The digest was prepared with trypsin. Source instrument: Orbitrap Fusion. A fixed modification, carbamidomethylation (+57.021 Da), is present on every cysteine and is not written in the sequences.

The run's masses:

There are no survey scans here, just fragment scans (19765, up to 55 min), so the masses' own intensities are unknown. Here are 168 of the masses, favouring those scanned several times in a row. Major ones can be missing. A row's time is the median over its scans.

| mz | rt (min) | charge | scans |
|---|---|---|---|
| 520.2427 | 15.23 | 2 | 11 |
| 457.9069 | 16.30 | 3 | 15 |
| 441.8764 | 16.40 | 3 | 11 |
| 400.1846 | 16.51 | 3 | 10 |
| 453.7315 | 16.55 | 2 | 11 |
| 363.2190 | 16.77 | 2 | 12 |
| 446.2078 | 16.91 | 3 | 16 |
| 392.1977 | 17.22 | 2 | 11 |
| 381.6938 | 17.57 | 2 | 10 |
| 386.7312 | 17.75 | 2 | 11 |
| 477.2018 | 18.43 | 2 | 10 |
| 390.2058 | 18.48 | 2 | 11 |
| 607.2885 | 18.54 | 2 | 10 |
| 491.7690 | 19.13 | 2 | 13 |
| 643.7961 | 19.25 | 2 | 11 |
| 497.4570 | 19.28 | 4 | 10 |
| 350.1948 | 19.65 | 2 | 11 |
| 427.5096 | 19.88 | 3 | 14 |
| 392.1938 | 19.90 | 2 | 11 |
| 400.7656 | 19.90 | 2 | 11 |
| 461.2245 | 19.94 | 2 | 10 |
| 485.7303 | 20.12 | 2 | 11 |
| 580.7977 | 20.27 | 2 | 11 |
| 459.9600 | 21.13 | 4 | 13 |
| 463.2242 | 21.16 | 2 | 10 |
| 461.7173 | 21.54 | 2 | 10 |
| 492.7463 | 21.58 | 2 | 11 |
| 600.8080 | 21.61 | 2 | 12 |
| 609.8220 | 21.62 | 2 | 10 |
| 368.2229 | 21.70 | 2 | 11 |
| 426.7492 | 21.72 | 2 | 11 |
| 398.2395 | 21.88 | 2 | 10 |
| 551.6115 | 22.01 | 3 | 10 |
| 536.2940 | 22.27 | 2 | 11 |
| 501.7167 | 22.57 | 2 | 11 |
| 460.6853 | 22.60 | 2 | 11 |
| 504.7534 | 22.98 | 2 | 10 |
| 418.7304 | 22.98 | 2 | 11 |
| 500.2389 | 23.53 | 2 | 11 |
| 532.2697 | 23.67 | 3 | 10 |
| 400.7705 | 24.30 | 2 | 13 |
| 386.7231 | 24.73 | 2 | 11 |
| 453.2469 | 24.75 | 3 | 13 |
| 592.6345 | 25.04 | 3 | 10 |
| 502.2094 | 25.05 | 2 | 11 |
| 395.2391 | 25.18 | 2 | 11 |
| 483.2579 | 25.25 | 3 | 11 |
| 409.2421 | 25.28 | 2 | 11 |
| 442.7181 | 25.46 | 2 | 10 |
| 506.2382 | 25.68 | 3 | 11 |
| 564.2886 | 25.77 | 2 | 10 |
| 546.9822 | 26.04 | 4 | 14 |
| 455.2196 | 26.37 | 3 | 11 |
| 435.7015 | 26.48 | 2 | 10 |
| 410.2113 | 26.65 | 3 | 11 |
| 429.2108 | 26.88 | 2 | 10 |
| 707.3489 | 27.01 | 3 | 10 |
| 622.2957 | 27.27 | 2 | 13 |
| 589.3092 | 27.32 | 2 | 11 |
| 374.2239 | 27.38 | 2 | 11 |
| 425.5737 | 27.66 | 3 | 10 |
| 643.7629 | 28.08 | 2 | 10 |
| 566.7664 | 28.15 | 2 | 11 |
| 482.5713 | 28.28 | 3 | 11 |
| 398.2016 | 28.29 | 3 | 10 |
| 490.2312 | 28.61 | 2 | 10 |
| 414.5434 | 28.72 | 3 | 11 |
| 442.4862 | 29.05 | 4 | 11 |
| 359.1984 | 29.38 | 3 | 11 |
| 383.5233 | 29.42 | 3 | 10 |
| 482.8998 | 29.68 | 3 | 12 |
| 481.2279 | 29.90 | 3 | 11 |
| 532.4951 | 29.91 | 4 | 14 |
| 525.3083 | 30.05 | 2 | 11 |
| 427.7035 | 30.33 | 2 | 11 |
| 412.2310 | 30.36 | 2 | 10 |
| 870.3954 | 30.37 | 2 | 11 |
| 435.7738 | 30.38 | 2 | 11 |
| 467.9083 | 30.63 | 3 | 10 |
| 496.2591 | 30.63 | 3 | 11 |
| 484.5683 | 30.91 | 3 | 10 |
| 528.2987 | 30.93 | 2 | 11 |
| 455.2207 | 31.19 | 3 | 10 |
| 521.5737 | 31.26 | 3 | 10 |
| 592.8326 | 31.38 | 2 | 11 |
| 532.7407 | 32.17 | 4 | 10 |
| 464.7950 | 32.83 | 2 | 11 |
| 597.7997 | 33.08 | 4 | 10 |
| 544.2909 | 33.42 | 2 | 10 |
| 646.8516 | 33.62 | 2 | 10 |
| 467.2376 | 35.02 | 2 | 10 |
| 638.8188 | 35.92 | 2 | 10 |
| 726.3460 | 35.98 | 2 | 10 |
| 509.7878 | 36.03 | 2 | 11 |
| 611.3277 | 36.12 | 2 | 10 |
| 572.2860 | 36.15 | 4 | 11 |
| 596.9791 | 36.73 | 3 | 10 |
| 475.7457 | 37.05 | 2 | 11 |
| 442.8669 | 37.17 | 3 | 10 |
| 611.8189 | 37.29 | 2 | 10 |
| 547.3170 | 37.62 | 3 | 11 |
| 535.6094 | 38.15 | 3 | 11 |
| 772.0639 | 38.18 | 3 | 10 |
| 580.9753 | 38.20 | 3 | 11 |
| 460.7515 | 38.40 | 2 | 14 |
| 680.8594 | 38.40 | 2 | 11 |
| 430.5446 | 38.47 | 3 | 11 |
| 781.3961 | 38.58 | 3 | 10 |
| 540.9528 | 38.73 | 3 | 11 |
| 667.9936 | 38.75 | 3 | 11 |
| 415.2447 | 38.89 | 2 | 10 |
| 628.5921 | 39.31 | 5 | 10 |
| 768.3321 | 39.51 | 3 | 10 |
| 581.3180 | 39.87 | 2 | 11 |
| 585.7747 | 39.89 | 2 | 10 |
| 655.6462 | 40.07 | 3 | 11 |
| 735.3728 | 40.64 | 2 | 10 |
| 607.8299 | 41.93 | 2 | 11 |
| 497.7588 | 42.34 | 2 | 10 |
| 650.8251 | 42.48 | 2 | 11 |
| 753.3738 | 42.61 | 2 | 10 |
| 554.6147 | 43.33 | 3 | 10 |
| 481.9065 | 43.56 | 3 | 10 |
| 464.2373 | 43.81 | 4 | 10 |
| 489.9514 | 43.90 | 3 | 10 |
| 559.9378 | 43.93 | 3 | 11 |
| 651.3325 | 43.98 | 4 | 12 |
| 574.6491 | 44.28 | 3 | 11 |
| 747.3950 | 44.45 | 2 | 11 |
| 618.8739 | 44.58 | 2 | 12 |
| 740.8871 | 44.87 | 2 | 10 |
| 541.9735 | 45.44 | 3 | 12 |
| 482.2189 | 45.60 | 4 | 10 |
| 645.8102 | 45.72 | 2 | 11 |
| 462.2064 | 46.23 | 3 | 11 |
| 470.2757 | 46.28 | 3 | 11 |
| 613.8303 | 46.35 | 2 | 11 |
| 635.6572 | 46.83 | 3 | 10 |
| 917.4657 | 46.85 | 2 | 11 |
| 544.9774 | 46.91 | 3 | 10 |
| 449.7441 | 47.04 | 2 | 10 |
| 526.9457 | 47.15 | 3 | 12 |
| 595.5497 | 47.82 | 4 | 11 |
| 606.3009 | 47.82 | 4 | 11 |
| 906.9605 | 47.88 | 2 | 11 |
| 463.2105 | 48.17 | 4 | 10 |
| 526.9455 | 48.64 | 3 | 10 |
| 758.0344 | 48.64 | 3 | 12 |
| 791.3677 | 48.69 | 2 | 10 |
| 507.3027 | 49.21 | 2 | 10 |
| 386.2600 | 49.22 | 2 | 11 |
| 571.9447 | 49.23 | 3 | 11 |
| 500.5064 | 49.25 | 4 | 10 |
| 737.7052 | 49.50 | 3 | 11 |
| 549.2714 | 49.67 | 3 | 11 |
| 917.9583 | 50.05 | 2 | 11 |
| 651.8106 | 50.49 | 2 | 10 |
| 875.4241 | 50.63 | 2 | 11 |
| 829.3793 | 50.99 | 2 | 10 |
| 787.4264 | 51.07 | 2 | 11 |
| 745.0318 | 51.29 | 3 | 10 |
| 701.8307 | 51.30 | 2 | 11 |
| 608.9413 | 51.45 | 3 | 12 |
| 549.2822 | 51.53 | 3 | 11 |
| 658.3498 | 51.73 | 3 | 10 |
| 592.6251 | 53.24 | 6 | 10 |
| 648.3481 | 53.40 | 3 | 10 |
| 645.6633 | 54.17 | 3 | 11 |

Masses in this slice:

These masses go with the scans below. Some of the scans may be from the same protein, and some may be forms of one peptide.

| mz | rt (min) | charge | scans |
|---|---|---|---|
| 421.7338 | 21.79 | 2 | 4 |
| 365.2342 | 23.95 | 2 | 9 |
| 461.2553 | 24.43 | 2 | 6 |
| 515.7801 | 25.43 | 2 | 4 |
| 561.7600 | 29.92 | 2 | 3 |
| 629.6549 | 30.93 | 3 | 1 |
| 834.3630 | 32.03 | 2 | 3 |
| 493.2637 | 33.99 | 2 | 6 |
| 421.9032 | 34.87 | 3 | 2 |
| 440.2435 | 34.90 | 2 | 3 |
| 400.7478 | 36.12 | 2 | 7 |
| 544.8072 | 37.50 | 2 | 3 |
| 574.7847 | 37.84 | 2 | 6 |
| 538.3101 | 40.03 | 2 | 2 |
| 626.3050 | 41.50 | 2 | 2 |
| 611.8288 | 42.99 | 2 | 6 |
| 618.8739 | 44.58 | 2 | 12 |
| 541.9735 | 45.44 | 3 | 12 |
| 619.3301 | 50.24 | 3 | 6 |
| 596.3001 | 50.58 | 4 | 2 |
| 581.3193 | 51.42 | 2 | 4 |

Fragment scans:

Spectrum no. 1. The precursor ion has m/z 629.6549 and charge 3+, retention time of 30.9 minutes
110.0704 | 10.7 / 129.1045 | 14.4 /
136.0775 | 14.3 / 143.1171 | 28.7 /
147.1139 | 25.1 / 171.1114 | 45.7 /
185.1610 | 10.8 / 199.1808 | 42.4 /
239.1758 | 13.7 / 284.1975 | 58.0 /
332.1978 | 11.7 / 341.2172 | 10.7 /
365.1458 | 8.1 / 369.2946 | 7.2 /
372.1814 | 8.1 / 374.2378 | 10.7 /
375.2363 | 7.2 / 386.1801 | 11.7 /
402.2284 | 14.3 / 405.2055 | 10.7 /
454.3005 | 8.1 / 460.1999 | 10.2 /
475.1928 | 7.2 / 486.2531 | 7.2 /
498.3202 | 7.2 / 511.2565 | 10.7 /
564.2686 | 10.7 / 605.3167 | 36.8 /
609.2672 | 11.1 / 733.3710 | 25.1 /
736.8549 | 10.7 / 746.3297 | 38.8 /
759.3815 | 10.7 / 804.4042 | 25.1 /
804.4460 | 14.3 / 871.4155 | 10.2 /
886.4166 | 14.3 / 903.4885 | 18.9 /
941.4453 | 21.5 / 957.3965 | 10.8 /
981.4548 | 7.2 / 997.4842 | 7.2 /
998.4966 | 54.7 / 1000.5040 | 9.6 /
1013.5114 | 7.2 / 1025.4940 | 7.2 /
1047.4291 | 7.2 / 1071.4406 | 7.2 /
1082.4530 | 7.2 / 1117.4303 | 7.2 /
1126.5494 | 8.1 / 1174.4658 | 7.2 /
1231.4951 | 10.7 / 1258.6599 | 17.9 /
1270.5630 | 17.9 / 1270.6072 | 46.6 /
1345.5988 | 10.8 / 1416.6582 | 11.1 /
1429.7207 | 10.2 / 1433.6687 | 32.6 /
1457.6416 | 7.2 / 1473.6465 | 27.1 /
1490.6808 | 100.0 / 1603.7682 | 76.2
Peptide: VAIIGYGSQGHAQACNLK, probability 0.99
Matched peaks: [(110.0704, "H immonium"), (136.0775, "Y immonium"), (143.1171, "a2"), (147.1139, "y1"), (171.1114, "b2"), (284.1975, "b3"), (365.1458, "int GYGS"), (374.2378, "y3"), (454.3005, "b5"), (605.3167, "y5"), (733.3710, "y6"), (804.4042, "y7"), (941.4453, "y8"), (981.4548, "y9-NH3"), (998.4966, "y9"), (1126.5494, "y10"), (1270.6072, "y12"), (1416.6582, "y13-NH3"), (1433.6687, "y13"), (1473.6465, "y14-NH3"), (1490.6808, "y14"), (1603.7682, "y15")]

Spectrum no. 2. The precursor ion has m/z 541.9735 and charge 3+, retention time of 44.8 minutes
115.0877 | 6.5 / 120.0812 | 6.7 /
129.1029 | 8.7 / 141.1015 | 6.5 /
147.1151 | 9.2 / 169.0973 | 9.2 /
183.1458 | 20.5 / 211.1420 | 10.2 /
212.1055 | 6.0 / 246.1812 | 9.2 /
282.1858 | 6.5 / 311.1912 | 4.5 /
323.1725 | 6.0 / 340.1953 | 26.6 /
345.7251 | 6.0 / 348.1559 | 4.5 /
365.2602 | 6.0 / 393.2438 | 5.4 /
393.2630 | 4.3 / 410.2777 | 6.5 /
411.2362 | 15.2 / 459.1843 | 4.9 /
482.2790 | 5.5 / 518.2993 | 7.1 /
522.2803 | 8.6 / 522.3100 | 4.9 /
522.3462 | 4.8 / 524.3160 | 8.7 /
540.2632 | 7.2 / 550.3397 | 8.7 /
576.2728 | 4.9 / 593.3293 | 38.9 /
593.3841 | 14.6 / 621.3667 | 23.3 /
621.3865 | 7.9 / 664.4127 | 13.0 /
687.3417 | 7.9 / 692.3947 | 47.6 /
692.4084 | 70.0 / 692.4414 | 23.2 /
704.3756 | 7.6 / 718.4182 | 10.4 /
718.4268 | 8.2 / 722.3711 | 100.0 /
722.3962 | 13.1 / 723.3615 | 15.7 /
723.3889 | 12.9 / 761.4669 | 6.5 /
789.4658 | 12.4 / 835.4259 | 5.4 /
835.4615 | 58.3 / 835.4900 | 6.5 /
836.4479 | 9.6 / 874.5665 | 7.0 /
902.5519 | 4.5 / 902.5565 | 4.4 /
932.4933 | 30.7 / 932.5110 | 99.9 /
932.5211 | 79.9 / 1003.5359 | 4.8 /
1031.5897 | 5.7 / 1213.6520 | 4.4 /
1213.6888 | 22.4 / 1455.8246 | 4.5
Peptide: APNKPLAPLEAEFVK, probability 0.99
Matched peaks: [(120.0812, "F immonium"), (129.1029, "y1-H2O"), (141.1015, "a2"), (147.1151, "y1"), (169.0973, "b2"), (212.1055, "int PN"), (246.1812, "y2"), (311.1912, "b6++"), (348.1559, "int AEF"), (393.2438, "y3"), (410.2777, "int KPLA"), (411.2362, "b4"), (518.2993, "y14+++"), (540.2632, "int PLEAE"), (550.3397, "int PNKPL"), (593.3293, "y5"), (621.3667, "b6"), (664.4127, "a7"), (692.4084, "b7"), (722.3711, "y6"), (761.4669, "a8"), (789.4658, "b8"), (835.4615, "y7"), (902.5519, "b9"), (932.5110, "y8"), (1003.5359, "y9"), (1031.5897, "b10"), (1213.6520, "b12-H2O"), (1213.6888, "y11"), (1455.8246, "y13")]

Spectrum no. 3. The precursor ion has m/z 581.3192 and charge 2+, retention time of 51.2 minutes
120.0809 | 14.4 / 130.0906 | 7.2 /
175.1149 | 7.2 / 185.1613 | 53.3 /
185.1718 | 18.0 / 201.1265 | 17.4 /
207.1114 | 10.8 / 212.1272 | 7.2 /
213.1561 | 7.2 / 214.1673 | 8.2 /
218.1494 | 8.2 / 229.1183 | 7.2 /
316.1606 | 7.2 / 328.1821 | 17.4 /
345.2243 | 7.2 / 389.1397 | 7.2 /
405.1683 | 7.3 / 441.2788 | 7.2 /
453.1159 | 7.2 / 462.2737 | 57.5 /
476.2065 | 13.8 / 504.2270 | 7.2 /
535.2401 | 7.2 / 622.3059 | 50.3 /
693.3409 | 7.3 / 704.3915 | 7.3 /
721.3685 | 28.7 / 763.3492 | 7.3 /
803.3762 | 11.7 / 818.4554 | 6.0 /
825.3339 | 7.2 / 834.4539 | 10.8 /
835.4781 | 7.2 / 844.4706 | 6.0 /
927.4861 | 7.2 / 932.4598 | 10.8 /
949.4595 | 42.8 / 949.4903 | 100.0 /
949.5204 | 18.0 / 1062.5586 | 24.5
Peptide: VIDLVCPFAK, probability 0.99
Matched peaks: [(120.0809, "F immonium"), (185.1613, "a2"), (201.1265, "y2-NH3"), (213.1561, "b2"), (218.1494, "y2"), (229.1183, "int ID"), (328.1821, "b3"), (441.2788, "b4"), (462.2737, "y4"), (504.2270, "int VCPF"), (622.3059, "y5"), (721.3685, "y6"), (834.4539, "y7"), (932.4598, "y8-NH3"), (949.4903, "y8"), (1062.5586, "y9")]

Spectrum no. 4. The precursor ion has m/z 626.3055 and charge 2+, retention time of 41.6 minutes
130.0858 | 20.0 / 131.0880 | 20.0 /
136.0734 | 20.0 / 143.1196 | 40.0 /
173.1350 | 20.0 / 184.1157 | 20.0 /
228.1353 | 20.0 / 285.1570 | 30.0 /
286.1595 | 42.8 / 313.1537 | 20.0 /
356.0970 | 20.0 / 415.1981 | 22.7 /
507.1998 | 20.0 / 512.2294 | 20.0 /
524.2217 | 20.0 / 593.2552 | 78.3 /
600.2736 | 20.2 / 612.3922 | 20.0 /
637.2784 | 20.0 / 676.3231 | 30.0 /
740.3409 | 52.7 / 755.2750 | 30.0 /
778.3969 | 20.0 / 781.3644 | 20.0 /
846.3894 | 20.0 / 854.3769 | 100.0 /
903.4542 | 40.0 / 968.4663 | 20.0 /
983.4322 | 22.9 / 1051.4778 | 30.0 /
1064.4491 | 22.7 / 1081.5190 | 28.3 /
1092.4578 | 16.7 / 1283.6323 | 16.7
Peptide: GLNLNFPM(ox)SDK, probability 0.99
Matched peaks: [(130.0858, "y1-NH3"), (143.1196, "a2"), (228.1353, "int LN"), (285.1570, "b3"), (593.2552, "y5"), (740.3409, "y6"), (854.3769, "y7"), (903.4542, "b8"), (1081.5190, "y9")]

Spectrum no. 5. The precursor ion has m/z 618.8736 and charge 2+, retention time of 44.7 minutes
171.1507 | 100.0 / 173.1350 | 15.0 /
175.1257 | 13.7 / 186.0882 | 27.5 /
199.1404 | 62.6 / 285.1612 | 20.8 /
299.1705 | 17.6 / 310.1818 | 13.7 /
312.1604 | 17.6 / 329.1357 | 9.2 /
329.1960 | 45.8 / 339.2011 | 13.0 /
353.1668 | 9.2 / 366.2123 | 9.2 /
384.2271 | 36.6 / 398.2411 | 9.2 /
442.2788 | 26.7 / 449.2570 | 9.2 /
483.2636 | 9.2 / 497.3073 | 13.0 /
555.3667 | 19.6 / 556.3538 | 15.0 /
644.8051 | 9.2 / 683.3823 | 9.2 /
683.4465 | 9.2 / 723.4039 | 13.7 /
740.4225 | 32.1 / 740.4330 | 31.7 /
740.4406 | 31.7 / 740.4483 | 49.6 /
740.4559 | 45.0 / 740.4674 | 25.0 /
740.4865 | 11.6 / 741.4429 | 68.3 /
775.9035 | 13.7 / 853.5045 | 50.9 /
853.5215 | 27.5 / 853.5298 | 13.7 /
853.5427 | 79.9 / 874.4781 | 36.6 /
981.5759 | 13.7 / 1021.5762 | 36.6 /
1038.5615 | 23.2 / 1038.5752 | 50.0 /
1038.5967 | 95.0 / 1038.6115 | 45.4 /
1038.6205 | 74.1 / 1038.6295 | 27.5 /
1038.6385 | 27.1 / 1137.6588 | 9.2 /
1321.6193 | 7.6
Peptide: VVGQLGQILGPR, probability 0.99
Matched peaks: [(171.1507, "a2"), (199.1404, "b2"), (299.1705, "int GQL"), (312.1604, "y3-NH3"), (329.1960, "y3"), (366.2123, "b4-H2O"), (384.2271, "b4"), (398.2411, "int VGQL"), (442.2788, "y4"), (497.3073, "b5"), (555.3667, "y5"), (723.4039, "y7-NH3"), (740.4406, "y7"), (853.5215, "y8"), (981.5759, "y9"), (1021.5762, "y10-NH3"), (1038.6115, "y10"), (1137.6588, "y11")]

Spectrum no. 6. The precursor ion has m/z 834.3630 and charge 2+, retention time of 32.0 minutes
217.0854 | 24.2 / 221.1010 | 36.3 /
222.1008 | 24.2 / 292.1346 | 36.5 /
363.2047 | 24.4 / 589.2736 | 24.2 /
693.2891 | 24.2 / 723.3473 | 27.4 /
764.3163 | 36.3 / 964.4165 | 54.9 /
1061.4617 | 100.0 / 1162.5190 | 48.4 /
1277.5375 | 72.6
Peptide: GYAVDTPEAAAEACDK, probability 0.90
Matched peaks: [(292.1346, "b3"), (693.2891, "y6"), (764.3163, "y7"), (964.4165, "y9"), (1061.4617, "y10"), (1162.5190, "y11"), (1277.5375, "y12")]

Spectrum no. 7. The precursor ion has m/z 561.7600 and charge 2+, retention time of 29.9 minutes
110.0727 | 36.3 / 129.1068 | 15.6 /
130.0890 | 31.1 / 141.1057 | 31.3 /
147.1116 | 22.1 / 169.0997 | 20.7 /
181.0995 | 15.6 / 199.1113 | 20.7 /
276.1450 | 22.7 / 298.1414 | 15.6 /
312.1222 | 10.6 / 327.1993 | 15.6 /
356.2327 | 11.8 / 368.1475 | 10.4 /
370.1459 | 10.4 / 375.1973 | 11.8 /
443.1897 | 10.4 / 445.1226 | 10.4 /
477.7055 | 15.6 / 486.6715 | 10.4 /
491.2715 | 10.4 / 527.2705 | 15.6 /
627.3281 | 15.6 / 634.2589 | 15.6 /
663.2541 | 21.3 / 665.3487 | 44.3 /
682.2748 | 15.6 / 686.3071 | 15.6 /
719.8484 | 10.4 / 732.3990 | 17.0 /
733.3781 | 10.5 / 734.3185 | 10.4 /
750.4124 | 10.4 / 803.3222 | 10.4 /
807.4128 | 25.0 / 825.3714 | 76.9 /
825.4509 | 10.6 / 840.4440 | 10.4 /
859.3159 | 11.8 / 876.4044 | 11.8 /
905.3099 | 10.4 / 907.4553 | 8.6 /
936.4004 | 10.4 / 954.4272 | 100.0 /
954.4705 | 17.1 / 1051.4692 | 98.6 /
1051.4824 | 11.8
Peptide: APECFEIEK, probability 0.99
Matched peaks: [(147.1116, "y1"), (169.0997, "b2"), (298.1414, "b3"), (665.3487, "y5"), (825.3714, "y6"), (936.4004, "y7-H2O"), (954.4272, "y7"), (1051.4824, "y8")]

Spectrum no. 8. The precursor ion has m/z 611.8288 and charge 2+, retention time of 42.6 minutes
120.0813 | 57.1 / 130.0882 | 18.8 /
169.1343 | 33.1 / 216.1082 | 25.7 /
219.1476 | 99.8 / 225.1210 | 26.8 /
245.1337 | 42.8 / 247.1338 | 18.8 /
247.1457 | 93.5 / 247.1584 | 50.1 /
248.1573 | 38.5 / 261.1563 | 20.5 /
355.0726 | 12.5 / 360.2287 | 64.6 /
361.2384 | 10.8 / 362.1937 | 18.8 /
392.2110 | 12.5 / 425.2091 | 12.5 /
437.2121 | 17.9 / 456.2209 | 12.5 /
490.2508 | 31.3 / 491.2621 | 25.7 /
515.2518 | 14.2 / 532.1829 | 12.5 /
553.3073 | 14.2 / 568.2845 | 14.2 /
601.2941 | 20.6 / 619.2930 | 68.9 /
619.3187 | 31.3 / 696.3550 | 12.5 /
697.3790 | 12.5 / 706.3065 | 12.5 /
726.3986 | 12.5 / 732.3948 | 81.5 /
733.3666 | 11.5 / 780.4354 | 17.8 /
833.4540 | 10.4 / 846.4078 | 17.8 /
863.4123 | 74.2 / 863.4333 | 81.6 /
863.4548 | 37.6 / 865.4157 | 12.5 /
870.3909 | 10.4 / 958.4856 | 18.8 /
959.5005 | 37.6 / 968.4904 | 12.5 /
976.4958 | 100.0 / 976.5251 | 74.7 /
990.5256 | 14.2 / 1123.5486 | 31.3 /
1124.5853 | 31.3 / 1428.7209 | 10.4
Peptide: FVLMATEGLNK, probability 0.90
Matched peaks: [(120.0813, "F immonium"), (130.0882, "y1-NH3"), (219.1476, "a2"), (245.1337, "int LM"), (247.1457, "b2"), (261.1563, "y2"), (360.2287, "b3"), (491.2621, "b4"), (732.3948, "y7"), (846.4078, "y8-NH3"), (863.4333, "y8"), (959.5005, "y9-NH3"), (976.5251, "y9")]

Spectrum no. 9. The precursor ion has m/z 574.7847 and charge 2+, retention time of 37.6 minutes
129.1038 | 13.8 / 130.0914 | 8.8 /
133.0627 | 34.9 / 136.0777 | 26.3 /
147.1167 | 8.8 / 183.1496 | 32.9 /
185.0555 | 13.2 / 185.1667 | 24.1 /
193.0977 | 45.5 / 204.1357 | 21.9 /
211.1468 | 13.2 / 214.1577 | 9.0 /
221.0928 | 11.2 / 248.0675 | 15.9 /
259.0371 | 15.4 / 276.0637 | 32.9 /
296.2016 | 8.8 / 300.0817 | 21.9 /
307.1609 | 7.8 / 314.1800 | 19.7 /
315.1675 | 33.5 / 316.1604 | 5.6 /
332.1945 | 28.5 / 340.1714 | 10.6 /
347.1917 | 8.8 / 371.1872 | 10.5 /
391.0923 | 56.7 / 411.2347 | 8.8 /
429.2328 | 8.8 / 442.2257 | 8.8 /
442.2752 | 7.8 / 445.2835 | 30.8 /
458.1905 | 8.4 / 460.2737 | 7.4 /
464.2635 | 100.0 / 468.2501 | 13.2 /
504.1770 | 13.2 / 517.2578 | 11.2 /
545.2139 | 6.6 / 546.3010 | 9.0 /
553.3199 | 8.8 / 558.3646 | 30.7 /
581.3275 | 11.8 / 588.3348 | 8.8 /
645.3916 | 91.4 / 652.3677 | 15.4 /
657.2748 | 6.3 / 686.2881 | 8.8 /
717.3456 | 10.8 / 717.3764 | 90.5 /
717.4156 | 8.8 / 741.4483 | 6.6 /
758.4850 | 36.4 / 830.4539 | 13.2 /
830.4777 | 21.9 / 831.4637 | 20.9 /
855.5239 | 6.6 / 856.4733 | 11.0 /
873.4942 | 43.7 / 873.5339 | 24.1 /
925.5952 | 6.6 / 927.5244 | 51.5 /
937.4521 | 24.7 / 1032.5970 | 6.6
Peptide: DCDLSIIQGK, probability 0.99
Matched peaks: [(129.1038, "y1-H2O"), (204.1357, "y2"), (248.0675, "a2"), (276.0637, "b2"), (315.1675, "y3-NH3"), (332.1945, "y3"), (391.0923, "b3"), (429.2328, "int DLSI"), (445.2835, "y4"), (504.1770, "b4"), (558.3646, "y5"), (645.3916, "y6"), (686.2881, "b6-H2O"), (741.4483, "y7-NH3"), (758.4850, "y7"), (856.4733, "y8-NH3"), (873.4942, "y8")]

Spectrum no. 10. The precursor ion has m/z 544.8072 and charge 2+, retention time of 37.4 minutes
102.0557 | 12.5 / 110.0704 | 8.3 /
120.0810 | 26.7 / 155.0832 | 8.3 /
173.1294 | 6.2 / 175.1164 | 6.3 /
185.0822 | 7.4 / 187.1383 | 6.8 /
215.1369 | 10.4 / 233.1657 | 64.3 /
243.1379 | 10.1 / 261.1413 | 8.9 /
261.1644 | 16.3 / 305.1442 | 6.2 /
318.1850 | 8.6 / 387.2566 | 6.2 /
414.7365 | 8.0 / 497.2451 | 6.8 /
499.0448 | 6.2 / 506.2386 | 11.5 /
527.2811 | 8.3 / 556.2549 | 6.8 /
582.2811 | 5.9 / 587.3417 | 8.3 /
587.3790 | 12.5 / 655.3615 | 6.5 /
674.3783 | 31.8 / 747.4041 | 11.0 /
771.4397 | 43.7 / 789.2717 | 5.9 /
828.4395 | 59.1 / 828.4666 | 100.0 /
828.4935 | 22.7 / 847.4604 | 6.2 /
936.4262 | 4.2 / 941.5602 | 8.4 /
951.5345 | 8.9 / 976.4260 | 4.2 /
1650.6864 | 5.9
Peptide: FIGPSAEVIR, probability 0.99
Matched peaks: [(102.0557, "E immonium"), (120.0810, "F immonium"), (155.0832, "int GP"), (175.1164, "y1"), (233.1657, "a2"), (261.1644, "b2"), (318.1850, "b3"), (414.7365, "y8++"), (587.3417, "y5"), (674.3783, "y6"), (771.4397, "y7"), (828.4666, "y8"), (941.5602, "y9")]

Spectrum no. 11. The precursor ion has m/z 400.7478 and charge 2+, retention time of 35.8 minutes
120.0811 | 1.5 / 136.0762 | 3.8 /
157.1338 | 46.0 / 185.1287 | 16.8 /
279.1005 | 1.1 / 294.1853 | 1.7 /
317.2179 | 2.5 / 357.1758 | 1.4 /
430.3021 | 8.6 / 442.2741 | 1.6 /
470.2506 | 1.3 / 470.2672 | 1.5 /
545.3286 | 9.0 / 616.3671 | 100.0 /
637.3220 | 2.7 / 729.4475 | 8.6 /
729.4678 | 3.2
Peptide: ALADLGLK, probability 0.99
Matched peaks: [(157.1338, "a2"), (185.1287, "b2"), (317.2179, "y3"), (357.1758, "int ADLG"), (430.3021, "y4"), (545.3286, "y5"), (616.3671, "y6"), (729.4475, "y7")]

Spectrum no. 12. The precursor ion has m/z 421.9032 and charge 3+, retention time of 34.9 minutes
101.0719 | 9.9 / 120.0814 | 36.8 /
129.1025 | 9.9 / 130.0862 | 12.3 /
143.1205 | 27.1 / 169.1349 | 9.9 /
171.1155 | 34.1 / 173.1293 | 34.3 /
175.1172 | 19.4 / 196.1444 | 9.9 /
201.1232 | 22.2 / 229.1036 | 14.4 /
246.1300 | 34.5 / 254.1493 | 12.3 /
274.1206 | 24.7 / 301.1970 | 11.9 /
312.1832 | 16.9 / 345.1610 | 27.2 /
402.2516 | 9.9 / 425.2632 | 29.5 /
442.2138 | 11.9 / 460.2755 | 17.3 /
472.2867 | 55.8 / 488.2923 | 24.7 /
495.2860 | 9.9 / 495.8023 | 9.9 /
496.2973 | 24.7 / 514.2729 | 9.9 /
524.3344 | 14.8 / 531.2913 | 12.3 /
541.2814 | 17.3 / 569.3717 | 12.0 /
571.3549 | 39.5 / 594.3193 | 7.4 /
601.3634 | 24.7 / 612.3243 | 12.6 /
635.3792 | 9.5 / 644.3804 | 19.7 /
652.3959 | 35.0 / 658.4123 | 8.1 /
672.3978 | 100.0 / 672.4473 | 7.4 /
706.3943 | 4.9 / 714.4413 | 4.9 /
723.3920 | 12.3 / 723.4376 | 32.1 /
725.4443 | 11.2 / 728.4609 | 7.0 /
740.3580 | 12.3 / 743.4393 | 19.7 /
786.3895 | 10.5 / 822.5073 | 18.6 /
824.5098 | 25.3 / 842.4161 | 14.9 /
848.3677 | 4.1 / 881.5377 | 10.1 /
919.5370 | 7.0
Peptide: CLAPVAQVLHR, probability 0.99
Matched peaks: [(101.0719, "Q immonium"), (175.1172, "y1"), (246.1300, "a2"), (274.1206, "b2"), (312.1832, "y2"), (345.1610, "b3"), (425.2632, "y3"), (442.2138, "b4"), (460.2755, "y8++"), (495.8023, "y9++"), (524.3344, "y4"), (541.2814, "b5"), (594.3193, "b6-H2O"), (612.3243, "b6"), (652.3959, "y5"), (706.3943, "y6-NH3"), (723.4376, "y6"), (822.5073, "y7"), (919.5370, "y8")]

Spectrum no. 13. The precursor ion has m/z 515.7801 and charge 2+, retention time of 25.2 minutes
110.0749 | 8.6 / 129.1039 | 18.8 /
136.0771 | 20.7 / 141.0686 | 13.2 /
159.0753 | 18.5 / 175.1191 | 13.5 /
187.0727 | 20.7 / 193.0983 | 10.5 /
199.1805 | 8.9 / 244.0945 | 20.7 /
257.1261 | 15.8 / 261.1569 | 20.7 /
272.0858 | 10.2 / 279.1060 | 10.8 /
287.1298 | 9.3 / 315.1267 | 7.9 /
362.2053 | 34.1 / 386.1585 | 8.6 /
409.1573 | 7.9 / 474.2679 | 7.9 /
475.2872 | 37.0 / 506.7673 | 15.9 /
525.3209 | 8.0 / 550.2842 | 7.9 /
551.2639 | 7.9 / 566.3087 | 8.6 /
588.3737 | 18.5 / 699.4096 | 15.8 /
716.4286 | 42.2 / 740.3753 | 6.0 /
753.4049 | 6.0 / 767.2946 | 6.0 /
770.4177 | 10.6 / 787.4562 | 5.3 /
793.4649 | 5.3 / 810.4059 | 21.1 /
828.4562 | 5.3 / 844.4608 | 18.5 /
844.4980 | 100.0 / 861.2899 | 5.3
Peptide: GEGAQLLTGGK, probability 0.99
Matched peaks: [(129.1039, "y1-H2O"), (159.0753, "a2"), (187.0727, "b2"), (244.0945, "b3"), (257.1261, "int GAQ"), (261.1569, "y3"), (315.1267, "b4"), (362.2053, "y4"), (475.2872, "y5"), (506.7673, "p-H2O++"), (588.3737, "y6"), (699.4096, "y7-NH3"), (716.4286, "y7"), (770.4177, "b8"), (787.4562, "y8"), (810.4059, "b9-NH3"), (844.4980, "y9")]

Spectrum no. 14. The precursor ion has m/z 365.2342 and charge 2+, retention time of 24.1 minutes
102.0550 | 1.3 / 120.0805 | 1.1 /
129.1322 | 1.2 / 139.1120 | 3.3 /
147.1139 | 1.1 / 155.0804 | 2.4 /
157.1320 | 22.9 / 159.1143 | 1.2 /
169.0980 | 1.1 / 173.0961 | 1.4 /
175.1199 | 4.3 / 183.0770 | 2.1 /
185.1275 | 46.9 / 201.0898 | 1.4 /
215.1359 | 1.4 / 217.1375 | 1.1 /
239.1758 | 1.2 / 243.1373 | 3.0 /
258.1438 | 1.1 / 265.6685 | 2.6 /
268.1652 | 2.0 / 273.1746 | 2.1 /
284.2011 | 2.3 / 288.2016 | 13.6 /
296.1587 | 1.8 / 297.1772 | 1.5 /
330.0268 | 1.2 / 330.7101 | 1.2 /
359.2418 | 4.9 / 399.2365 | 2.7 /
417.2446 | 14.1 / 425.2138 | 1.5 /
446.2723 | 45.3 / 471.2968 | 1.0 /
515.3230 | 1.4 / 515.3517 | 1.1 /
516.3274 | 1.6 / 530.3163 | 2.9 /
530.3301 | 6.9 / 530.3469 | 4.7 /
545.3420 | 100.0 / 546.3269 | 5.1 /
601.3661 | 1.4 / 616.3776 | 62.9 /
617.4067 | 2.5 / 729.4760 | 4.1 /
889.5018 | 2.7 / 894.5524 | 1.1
Peptide: IAVSAIR, probability 0.99
Matched peaks: [(157.1320, "a2"), (175.1199, "y1"), (185.1275, "b2"), (258.1438, "int AVS"), (273.1746, "y5++"), (284.2011, "b3"), (288.2016, "y2"), (359.2418, "y3"), (446.2723, "y4"), (545.3420, "y5"), (616.3776, "y6")]

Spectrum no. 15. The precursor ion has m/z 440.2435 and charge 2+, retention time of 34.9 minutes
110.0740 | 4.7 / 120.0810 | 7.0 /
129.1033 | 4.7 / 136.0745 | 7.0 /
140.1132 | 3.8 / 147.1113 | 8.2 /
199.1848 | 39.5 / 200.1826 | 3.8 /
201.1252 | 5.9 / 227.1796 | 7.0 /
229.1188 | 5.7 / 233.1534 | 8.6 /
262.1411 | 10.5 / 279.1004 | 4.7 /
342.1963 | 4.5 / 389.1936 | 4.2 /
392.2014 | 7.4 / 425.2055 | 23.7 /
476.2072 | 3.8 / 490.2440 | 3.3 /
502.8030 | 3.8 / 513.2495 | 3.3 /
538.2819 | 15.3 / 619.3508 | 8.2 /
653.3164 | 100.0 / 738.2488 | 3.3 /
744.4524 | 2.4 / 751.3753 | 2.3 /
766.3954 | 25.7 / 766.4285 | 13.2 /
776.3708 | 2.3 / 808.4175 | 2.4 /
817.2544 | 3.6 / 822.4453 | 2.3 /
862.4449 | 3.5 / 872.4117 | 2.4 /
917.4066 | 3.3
Peptide: LIDLYDK, probability 0.98
Matched peaks: [(129.1033, "y1-H2O"), (136.0745, "Y immonium"), (147.1113, "y1"), (201.1252, "int ID-CO"), (227.1796, "b2"), (229.1188, "int ID"), (262.1411, "y2"), (342.1963, "b3"), (425.2055, "y3"), (538.2819, "y4"), (653.3164, "y5"), (766.3954, "y6")]

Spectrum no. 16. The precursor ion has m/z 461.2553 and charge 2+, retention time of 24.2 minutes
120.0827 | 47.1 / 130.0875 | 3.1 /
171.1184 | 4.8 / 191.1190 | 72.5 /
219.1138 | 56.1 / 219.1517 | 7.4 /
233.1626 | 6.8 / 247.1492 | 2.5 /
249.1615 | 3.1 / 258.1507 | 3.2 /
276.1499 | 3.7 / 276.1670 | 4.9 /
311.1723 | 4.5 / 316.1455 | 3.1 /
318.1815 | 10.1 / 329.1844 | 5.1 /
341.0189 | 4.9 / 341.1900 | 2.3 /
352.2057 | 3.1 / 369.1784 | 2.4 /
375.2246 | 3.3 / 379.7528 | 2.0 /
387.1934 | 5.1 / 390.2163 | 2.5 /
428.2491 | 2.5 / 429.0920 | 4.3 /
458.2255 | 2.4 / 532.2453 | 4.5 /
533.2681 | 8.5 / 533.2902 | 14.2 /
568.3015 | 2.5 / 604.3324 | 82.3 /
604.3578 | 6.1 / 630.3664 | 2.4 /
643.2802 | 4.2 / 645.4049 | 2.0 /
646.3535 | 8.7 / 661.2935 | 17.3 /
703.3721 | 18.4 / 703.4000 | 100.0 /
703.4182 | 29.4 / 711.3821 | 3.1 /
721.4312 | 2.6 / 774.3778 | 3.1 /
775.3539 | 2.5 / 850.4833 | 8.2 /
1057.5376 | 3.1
Peptide: AFVAASVEK, probability 0.99
Matched peaks: [(120.0827, "F immonium"), (130.0875, "y1-NH3"), (191.1190, "a2"), (219.1138, "b2"), (276.1499, "y2"), (318.1815, "b3"), (329.1844, "int VAAS"), (352.2057, "y7++"), (375.2246, "y3"), (533.2902, "y5"), (604.3324, "y6"), (646.3535, "b7"), (703.4000, "y7"), (850.4833, "y8")]

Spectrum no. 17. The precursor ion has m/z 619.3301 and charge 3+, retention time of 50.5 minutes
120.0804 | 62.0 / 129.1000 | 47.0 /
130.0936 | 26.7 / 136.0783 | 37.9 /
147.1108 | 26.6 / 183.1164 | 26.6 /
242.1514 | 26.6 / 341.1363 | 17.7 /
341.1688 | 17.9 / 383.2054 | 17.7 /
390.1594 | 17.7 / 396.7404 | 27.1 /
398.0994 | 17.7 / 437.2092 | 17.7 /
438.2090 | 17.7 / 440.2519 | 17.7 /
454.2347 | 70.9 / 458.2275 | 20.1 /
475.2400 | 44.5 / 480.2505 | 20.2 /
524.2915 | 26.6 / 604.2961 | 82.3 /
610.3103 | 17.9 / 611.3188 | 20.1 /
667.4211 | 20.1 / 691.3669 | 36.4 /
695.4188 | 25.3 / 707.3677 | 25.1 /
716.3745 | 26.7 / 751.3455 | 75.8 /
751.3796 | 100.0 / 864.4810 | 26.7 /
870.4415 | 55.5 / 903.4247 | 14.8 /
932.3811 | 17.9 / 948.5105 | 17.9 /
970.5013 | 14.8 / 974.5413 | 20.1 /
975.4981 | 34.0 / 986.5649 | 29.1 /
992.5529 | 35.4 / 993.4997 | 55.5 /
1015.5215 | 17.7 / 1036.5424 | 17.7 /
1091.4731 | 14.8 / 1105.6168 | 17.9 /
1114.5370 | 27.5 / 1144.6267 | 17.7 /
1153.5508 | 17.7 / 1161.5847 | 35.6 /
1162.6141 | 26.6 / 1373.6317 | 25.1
Peptide: IKPDQLPAELFEEQAK, probability 0.99
Matched peaks: [(120.0804, "F immonium"), (147.1108, "y1"), (396.7404, "b7++"), (454.2347, "int PDQL"), (458.2275, "y4-NH3"), (604.2961, "y5"), (667.4211, "a6"), (691.3669, "b12++"), (695.4188, "b6"), (751.3796, "y6"), (974.5413, "b9-H2O"), (975.4981, "b9-NH3"), (992.5529, "b9"), (993.4997, "y8"), (1105.6168, "b10"), (1161.5847, "y10")]

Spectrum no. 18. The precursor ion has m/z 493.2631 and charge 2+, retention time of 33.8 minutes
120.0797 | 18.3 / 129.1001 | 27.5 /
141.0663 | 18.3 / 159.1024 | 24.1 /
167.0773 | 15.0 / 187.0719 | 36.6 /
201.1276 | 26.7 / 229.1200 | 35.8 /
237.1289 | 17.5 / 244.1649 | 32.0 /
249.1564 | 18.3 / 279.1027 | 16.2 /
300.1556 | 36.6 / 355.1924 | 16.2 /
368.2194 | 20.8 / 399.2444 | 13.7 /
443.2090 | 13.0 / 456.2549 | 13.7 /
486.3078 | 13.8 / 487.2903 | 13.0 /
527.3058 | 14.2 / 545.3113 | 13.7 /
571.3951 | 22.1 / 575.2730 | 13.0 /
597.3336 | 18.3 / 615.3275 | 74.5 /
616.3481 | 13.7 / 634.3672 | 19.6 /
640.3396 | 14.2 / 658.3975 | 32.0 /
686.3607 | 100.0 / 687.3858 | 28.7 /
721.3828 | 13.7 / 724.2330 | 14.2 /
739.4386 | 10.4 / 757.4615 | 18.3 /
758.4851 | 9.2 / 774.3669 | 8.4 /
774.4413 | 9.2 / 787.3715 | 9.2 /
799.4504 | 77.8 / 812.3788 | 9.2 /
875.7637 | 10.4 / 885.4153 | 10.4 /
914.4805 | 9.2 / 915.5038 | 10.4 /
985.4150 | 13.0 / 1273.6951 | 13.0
Peptide: ADLAELEPK, probability 0.99
Matched peaks: [(187.0719, "b2"), (244.1649, "y2"), (300.1556, "b3"), (355.1924, "y3-H2O"), (443.2090, "int AELE"), (597.3336, "y5-H2O"), (615.3275, "y5"), (686.3607, "y6"), (799.4504, "y7"), (914.4805, "y8")]

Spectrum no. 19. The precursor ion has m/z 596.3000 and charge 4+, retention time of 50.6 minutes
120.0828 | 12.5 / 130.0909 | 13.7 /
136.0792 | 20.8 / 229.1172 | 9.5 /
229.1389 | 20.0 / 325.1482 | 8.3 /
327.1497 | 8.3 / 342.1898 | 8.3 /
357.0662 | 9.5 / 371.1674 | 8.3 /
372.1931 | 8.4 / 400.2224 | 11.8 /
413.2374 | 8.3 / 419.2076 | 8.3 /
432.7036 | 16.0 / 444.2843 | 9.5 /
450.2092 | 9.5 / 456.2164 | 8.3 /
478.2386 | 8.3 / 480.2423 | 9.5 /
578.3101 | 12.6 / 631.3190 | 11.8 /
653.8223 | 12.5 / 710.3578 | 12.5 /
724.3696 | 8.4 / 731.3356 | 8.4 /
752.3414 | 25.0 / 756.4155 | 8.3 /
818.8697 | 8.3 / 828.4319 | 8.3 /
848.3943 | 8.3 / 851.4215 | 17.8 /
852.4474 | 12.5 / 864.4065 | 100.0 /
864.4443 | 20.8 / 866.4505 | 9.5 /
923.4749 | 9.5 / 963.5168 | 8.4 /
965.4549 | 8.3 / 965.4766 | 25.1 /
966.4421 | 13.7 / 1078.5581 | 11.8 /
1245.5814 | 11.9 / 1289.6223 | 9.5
Peptide: HHNTYVVNLNNLVPGTEFEGK, probability 0.90
Matched peaks: [(120.0828, "F immonium"), (327.1497, "b5++"), (432.7036, "y8++"), (456.2164, "int NLNN"), (480.2423, "y4"), (653.8223, "b11++"), (710.3578, "b12++"), (752.3414, "b6"), (828.4319, "b15-NH3++"), (851.4215, "b7"), (864.4065, "y8"), (965.4549, "b8"), (1078.5581, "b9"), (1289.6223, "b11-NH3")]

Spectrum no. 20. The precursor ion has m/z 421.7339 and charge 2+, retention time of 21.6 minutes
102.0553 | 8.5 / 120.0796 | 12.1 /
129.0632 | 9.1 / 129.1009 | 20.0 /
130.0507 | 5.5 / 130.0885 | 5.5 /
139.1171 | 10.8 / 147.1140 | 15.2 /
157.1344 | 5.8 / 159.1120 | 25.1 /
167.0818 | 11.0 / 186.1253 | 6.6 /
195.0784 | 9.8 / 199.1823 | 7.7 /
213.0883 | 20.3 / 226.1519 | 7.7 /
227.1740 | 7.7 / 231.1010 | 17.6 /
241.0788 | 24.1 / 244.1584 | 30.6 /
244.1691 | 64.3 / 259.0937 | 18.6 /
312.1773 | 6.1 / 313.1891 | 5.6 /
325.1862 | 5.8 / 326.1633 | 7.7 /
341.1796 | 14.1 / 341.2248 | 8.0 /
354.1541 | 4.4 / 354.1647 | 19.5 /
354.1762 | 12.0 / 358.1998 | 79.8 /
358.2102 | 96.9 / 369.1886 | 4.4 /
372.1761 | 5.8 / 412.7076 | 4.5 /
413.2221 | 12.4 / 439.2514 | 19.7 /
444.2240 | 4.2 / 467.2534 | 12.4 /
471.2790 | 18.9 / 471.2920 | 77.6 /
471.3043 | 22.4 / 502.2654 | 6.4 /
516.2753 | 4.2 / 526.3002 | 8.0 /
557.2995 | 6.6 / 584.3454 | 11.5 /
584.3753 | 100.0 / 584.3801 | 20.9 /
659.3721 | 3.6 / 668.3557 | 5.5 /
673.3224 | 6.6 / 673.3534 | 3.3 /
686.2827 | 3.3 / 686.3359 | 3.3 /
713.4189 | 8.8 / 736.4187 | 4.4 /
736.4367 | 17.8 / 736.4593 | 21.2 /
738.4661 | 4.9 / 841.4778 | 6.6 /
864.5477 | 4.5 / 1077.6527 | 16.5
Peptide: EELINPK, probability 0.99
Matched peaks: [(102.0553, "a1"), (129.1009, "y1-H2O"), (130.0885, "y1-NH3"), (147.1140, "y1"), (199.1823, "int LI-CO"), (227.1740, "int LI"), (231.1010, "a2"), (241.0788, "b2-H2O"), (244.1691, "y2"), (259.0937, "b2"), (325.1862, "int INP"), (341.1796, "y3-NH3"), (354.1647, "b3-H2O"), (358.2102, "y3"), (372.1761, "b3"), (413.2221, "p-NH3++"), (467.2534, "b4-H2O"), (471.2920, "y4"), (584.3753, "y5"), (713.4189, "y6")]

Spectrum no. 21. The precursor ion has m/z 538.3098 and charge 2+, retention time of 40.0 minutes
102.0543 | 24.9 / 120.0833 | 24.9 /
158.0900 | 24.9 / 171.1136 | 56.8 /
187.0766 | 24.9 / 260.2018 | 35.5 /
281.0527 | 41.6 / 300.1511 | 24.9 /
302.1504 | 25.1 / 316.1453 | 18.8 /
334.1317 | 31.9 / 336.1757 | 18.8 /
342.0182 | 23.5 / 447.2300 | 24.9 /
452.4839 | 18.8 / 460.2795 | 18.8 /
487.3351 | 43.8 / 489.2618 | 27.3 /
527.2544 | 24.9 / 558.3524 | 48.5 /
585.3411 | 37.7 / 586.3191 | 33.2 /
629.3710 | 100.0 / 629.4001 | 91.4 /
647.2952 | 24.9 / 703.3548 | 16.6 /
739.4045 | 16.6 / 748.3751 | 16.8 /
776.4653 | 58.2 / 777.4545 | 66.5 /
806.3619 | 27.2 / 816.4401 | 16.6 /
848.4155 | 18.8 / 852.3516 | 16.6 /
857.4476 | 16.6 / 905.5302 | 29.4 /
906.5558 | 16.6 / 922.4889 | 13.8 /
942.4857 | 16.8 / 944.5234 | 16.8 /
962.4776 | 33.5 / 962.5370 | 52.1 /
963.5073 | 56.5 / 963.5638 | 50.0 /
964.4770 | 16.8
Peptide: LGEFAAGAVIK, probability 0.99
Matched peaks: [(102.0543, "E immonium"), (120.0833, "F immonium"), (171.1136, "b2"), (260.2018, "y2"), (300.1511, "b3"), (447.2300, "b4"), (558.3524, "y6"), (629.4001, "y7"), (776.4653, "y8"), (816.4401, "b9"), (944.5234, "y10-H2O"), (962.5370, "y10")]

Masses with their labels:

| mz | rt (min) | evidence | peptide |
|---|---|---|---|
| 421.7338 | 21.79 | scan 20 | EELINPK |
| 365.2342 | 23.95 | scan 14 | IAVSAIR |
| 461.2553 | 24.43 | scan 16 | AFVAASVEK |
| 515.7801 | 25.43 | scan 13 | GEGAQLLTGGK |
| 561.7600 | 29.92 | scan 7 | APECFEIEK |
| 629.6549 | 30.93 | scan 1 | VAIIGYGSQGHAQACNLK |
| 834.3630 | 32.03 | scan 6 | GYAVDTPEAAAEACDK |
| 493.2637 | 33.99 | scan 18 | ADLAELEPK |
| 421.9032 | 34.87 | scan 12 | CLAPVAQVLHR |
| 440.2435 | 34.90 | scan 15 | LIDLYDK |
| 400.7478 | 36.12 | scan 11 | ALADLGLK |
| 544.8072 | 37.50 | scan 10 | FIGPSAEVIR |
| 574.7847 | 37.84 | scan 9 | DCDLSIIQGK |
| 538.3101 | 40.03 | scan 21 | LGEFAAGAVIK |
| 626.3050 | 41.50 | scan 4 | GLNLNFPM(ox)SDK |
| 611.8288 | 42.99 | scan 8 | FVLMATEGLNK |
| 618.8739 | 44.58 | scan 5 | VVGQLGQILGPR |
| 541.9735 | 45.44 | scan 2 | APNKPLAPLEAEFVK |
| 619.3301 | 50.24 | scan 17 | IKPDQLPAELFEEQAK |
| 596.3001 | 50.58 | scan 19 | HHNTYVVNLNNLVPGTEFEGK |
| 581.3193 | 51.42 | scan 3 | VIDLVCPFAK |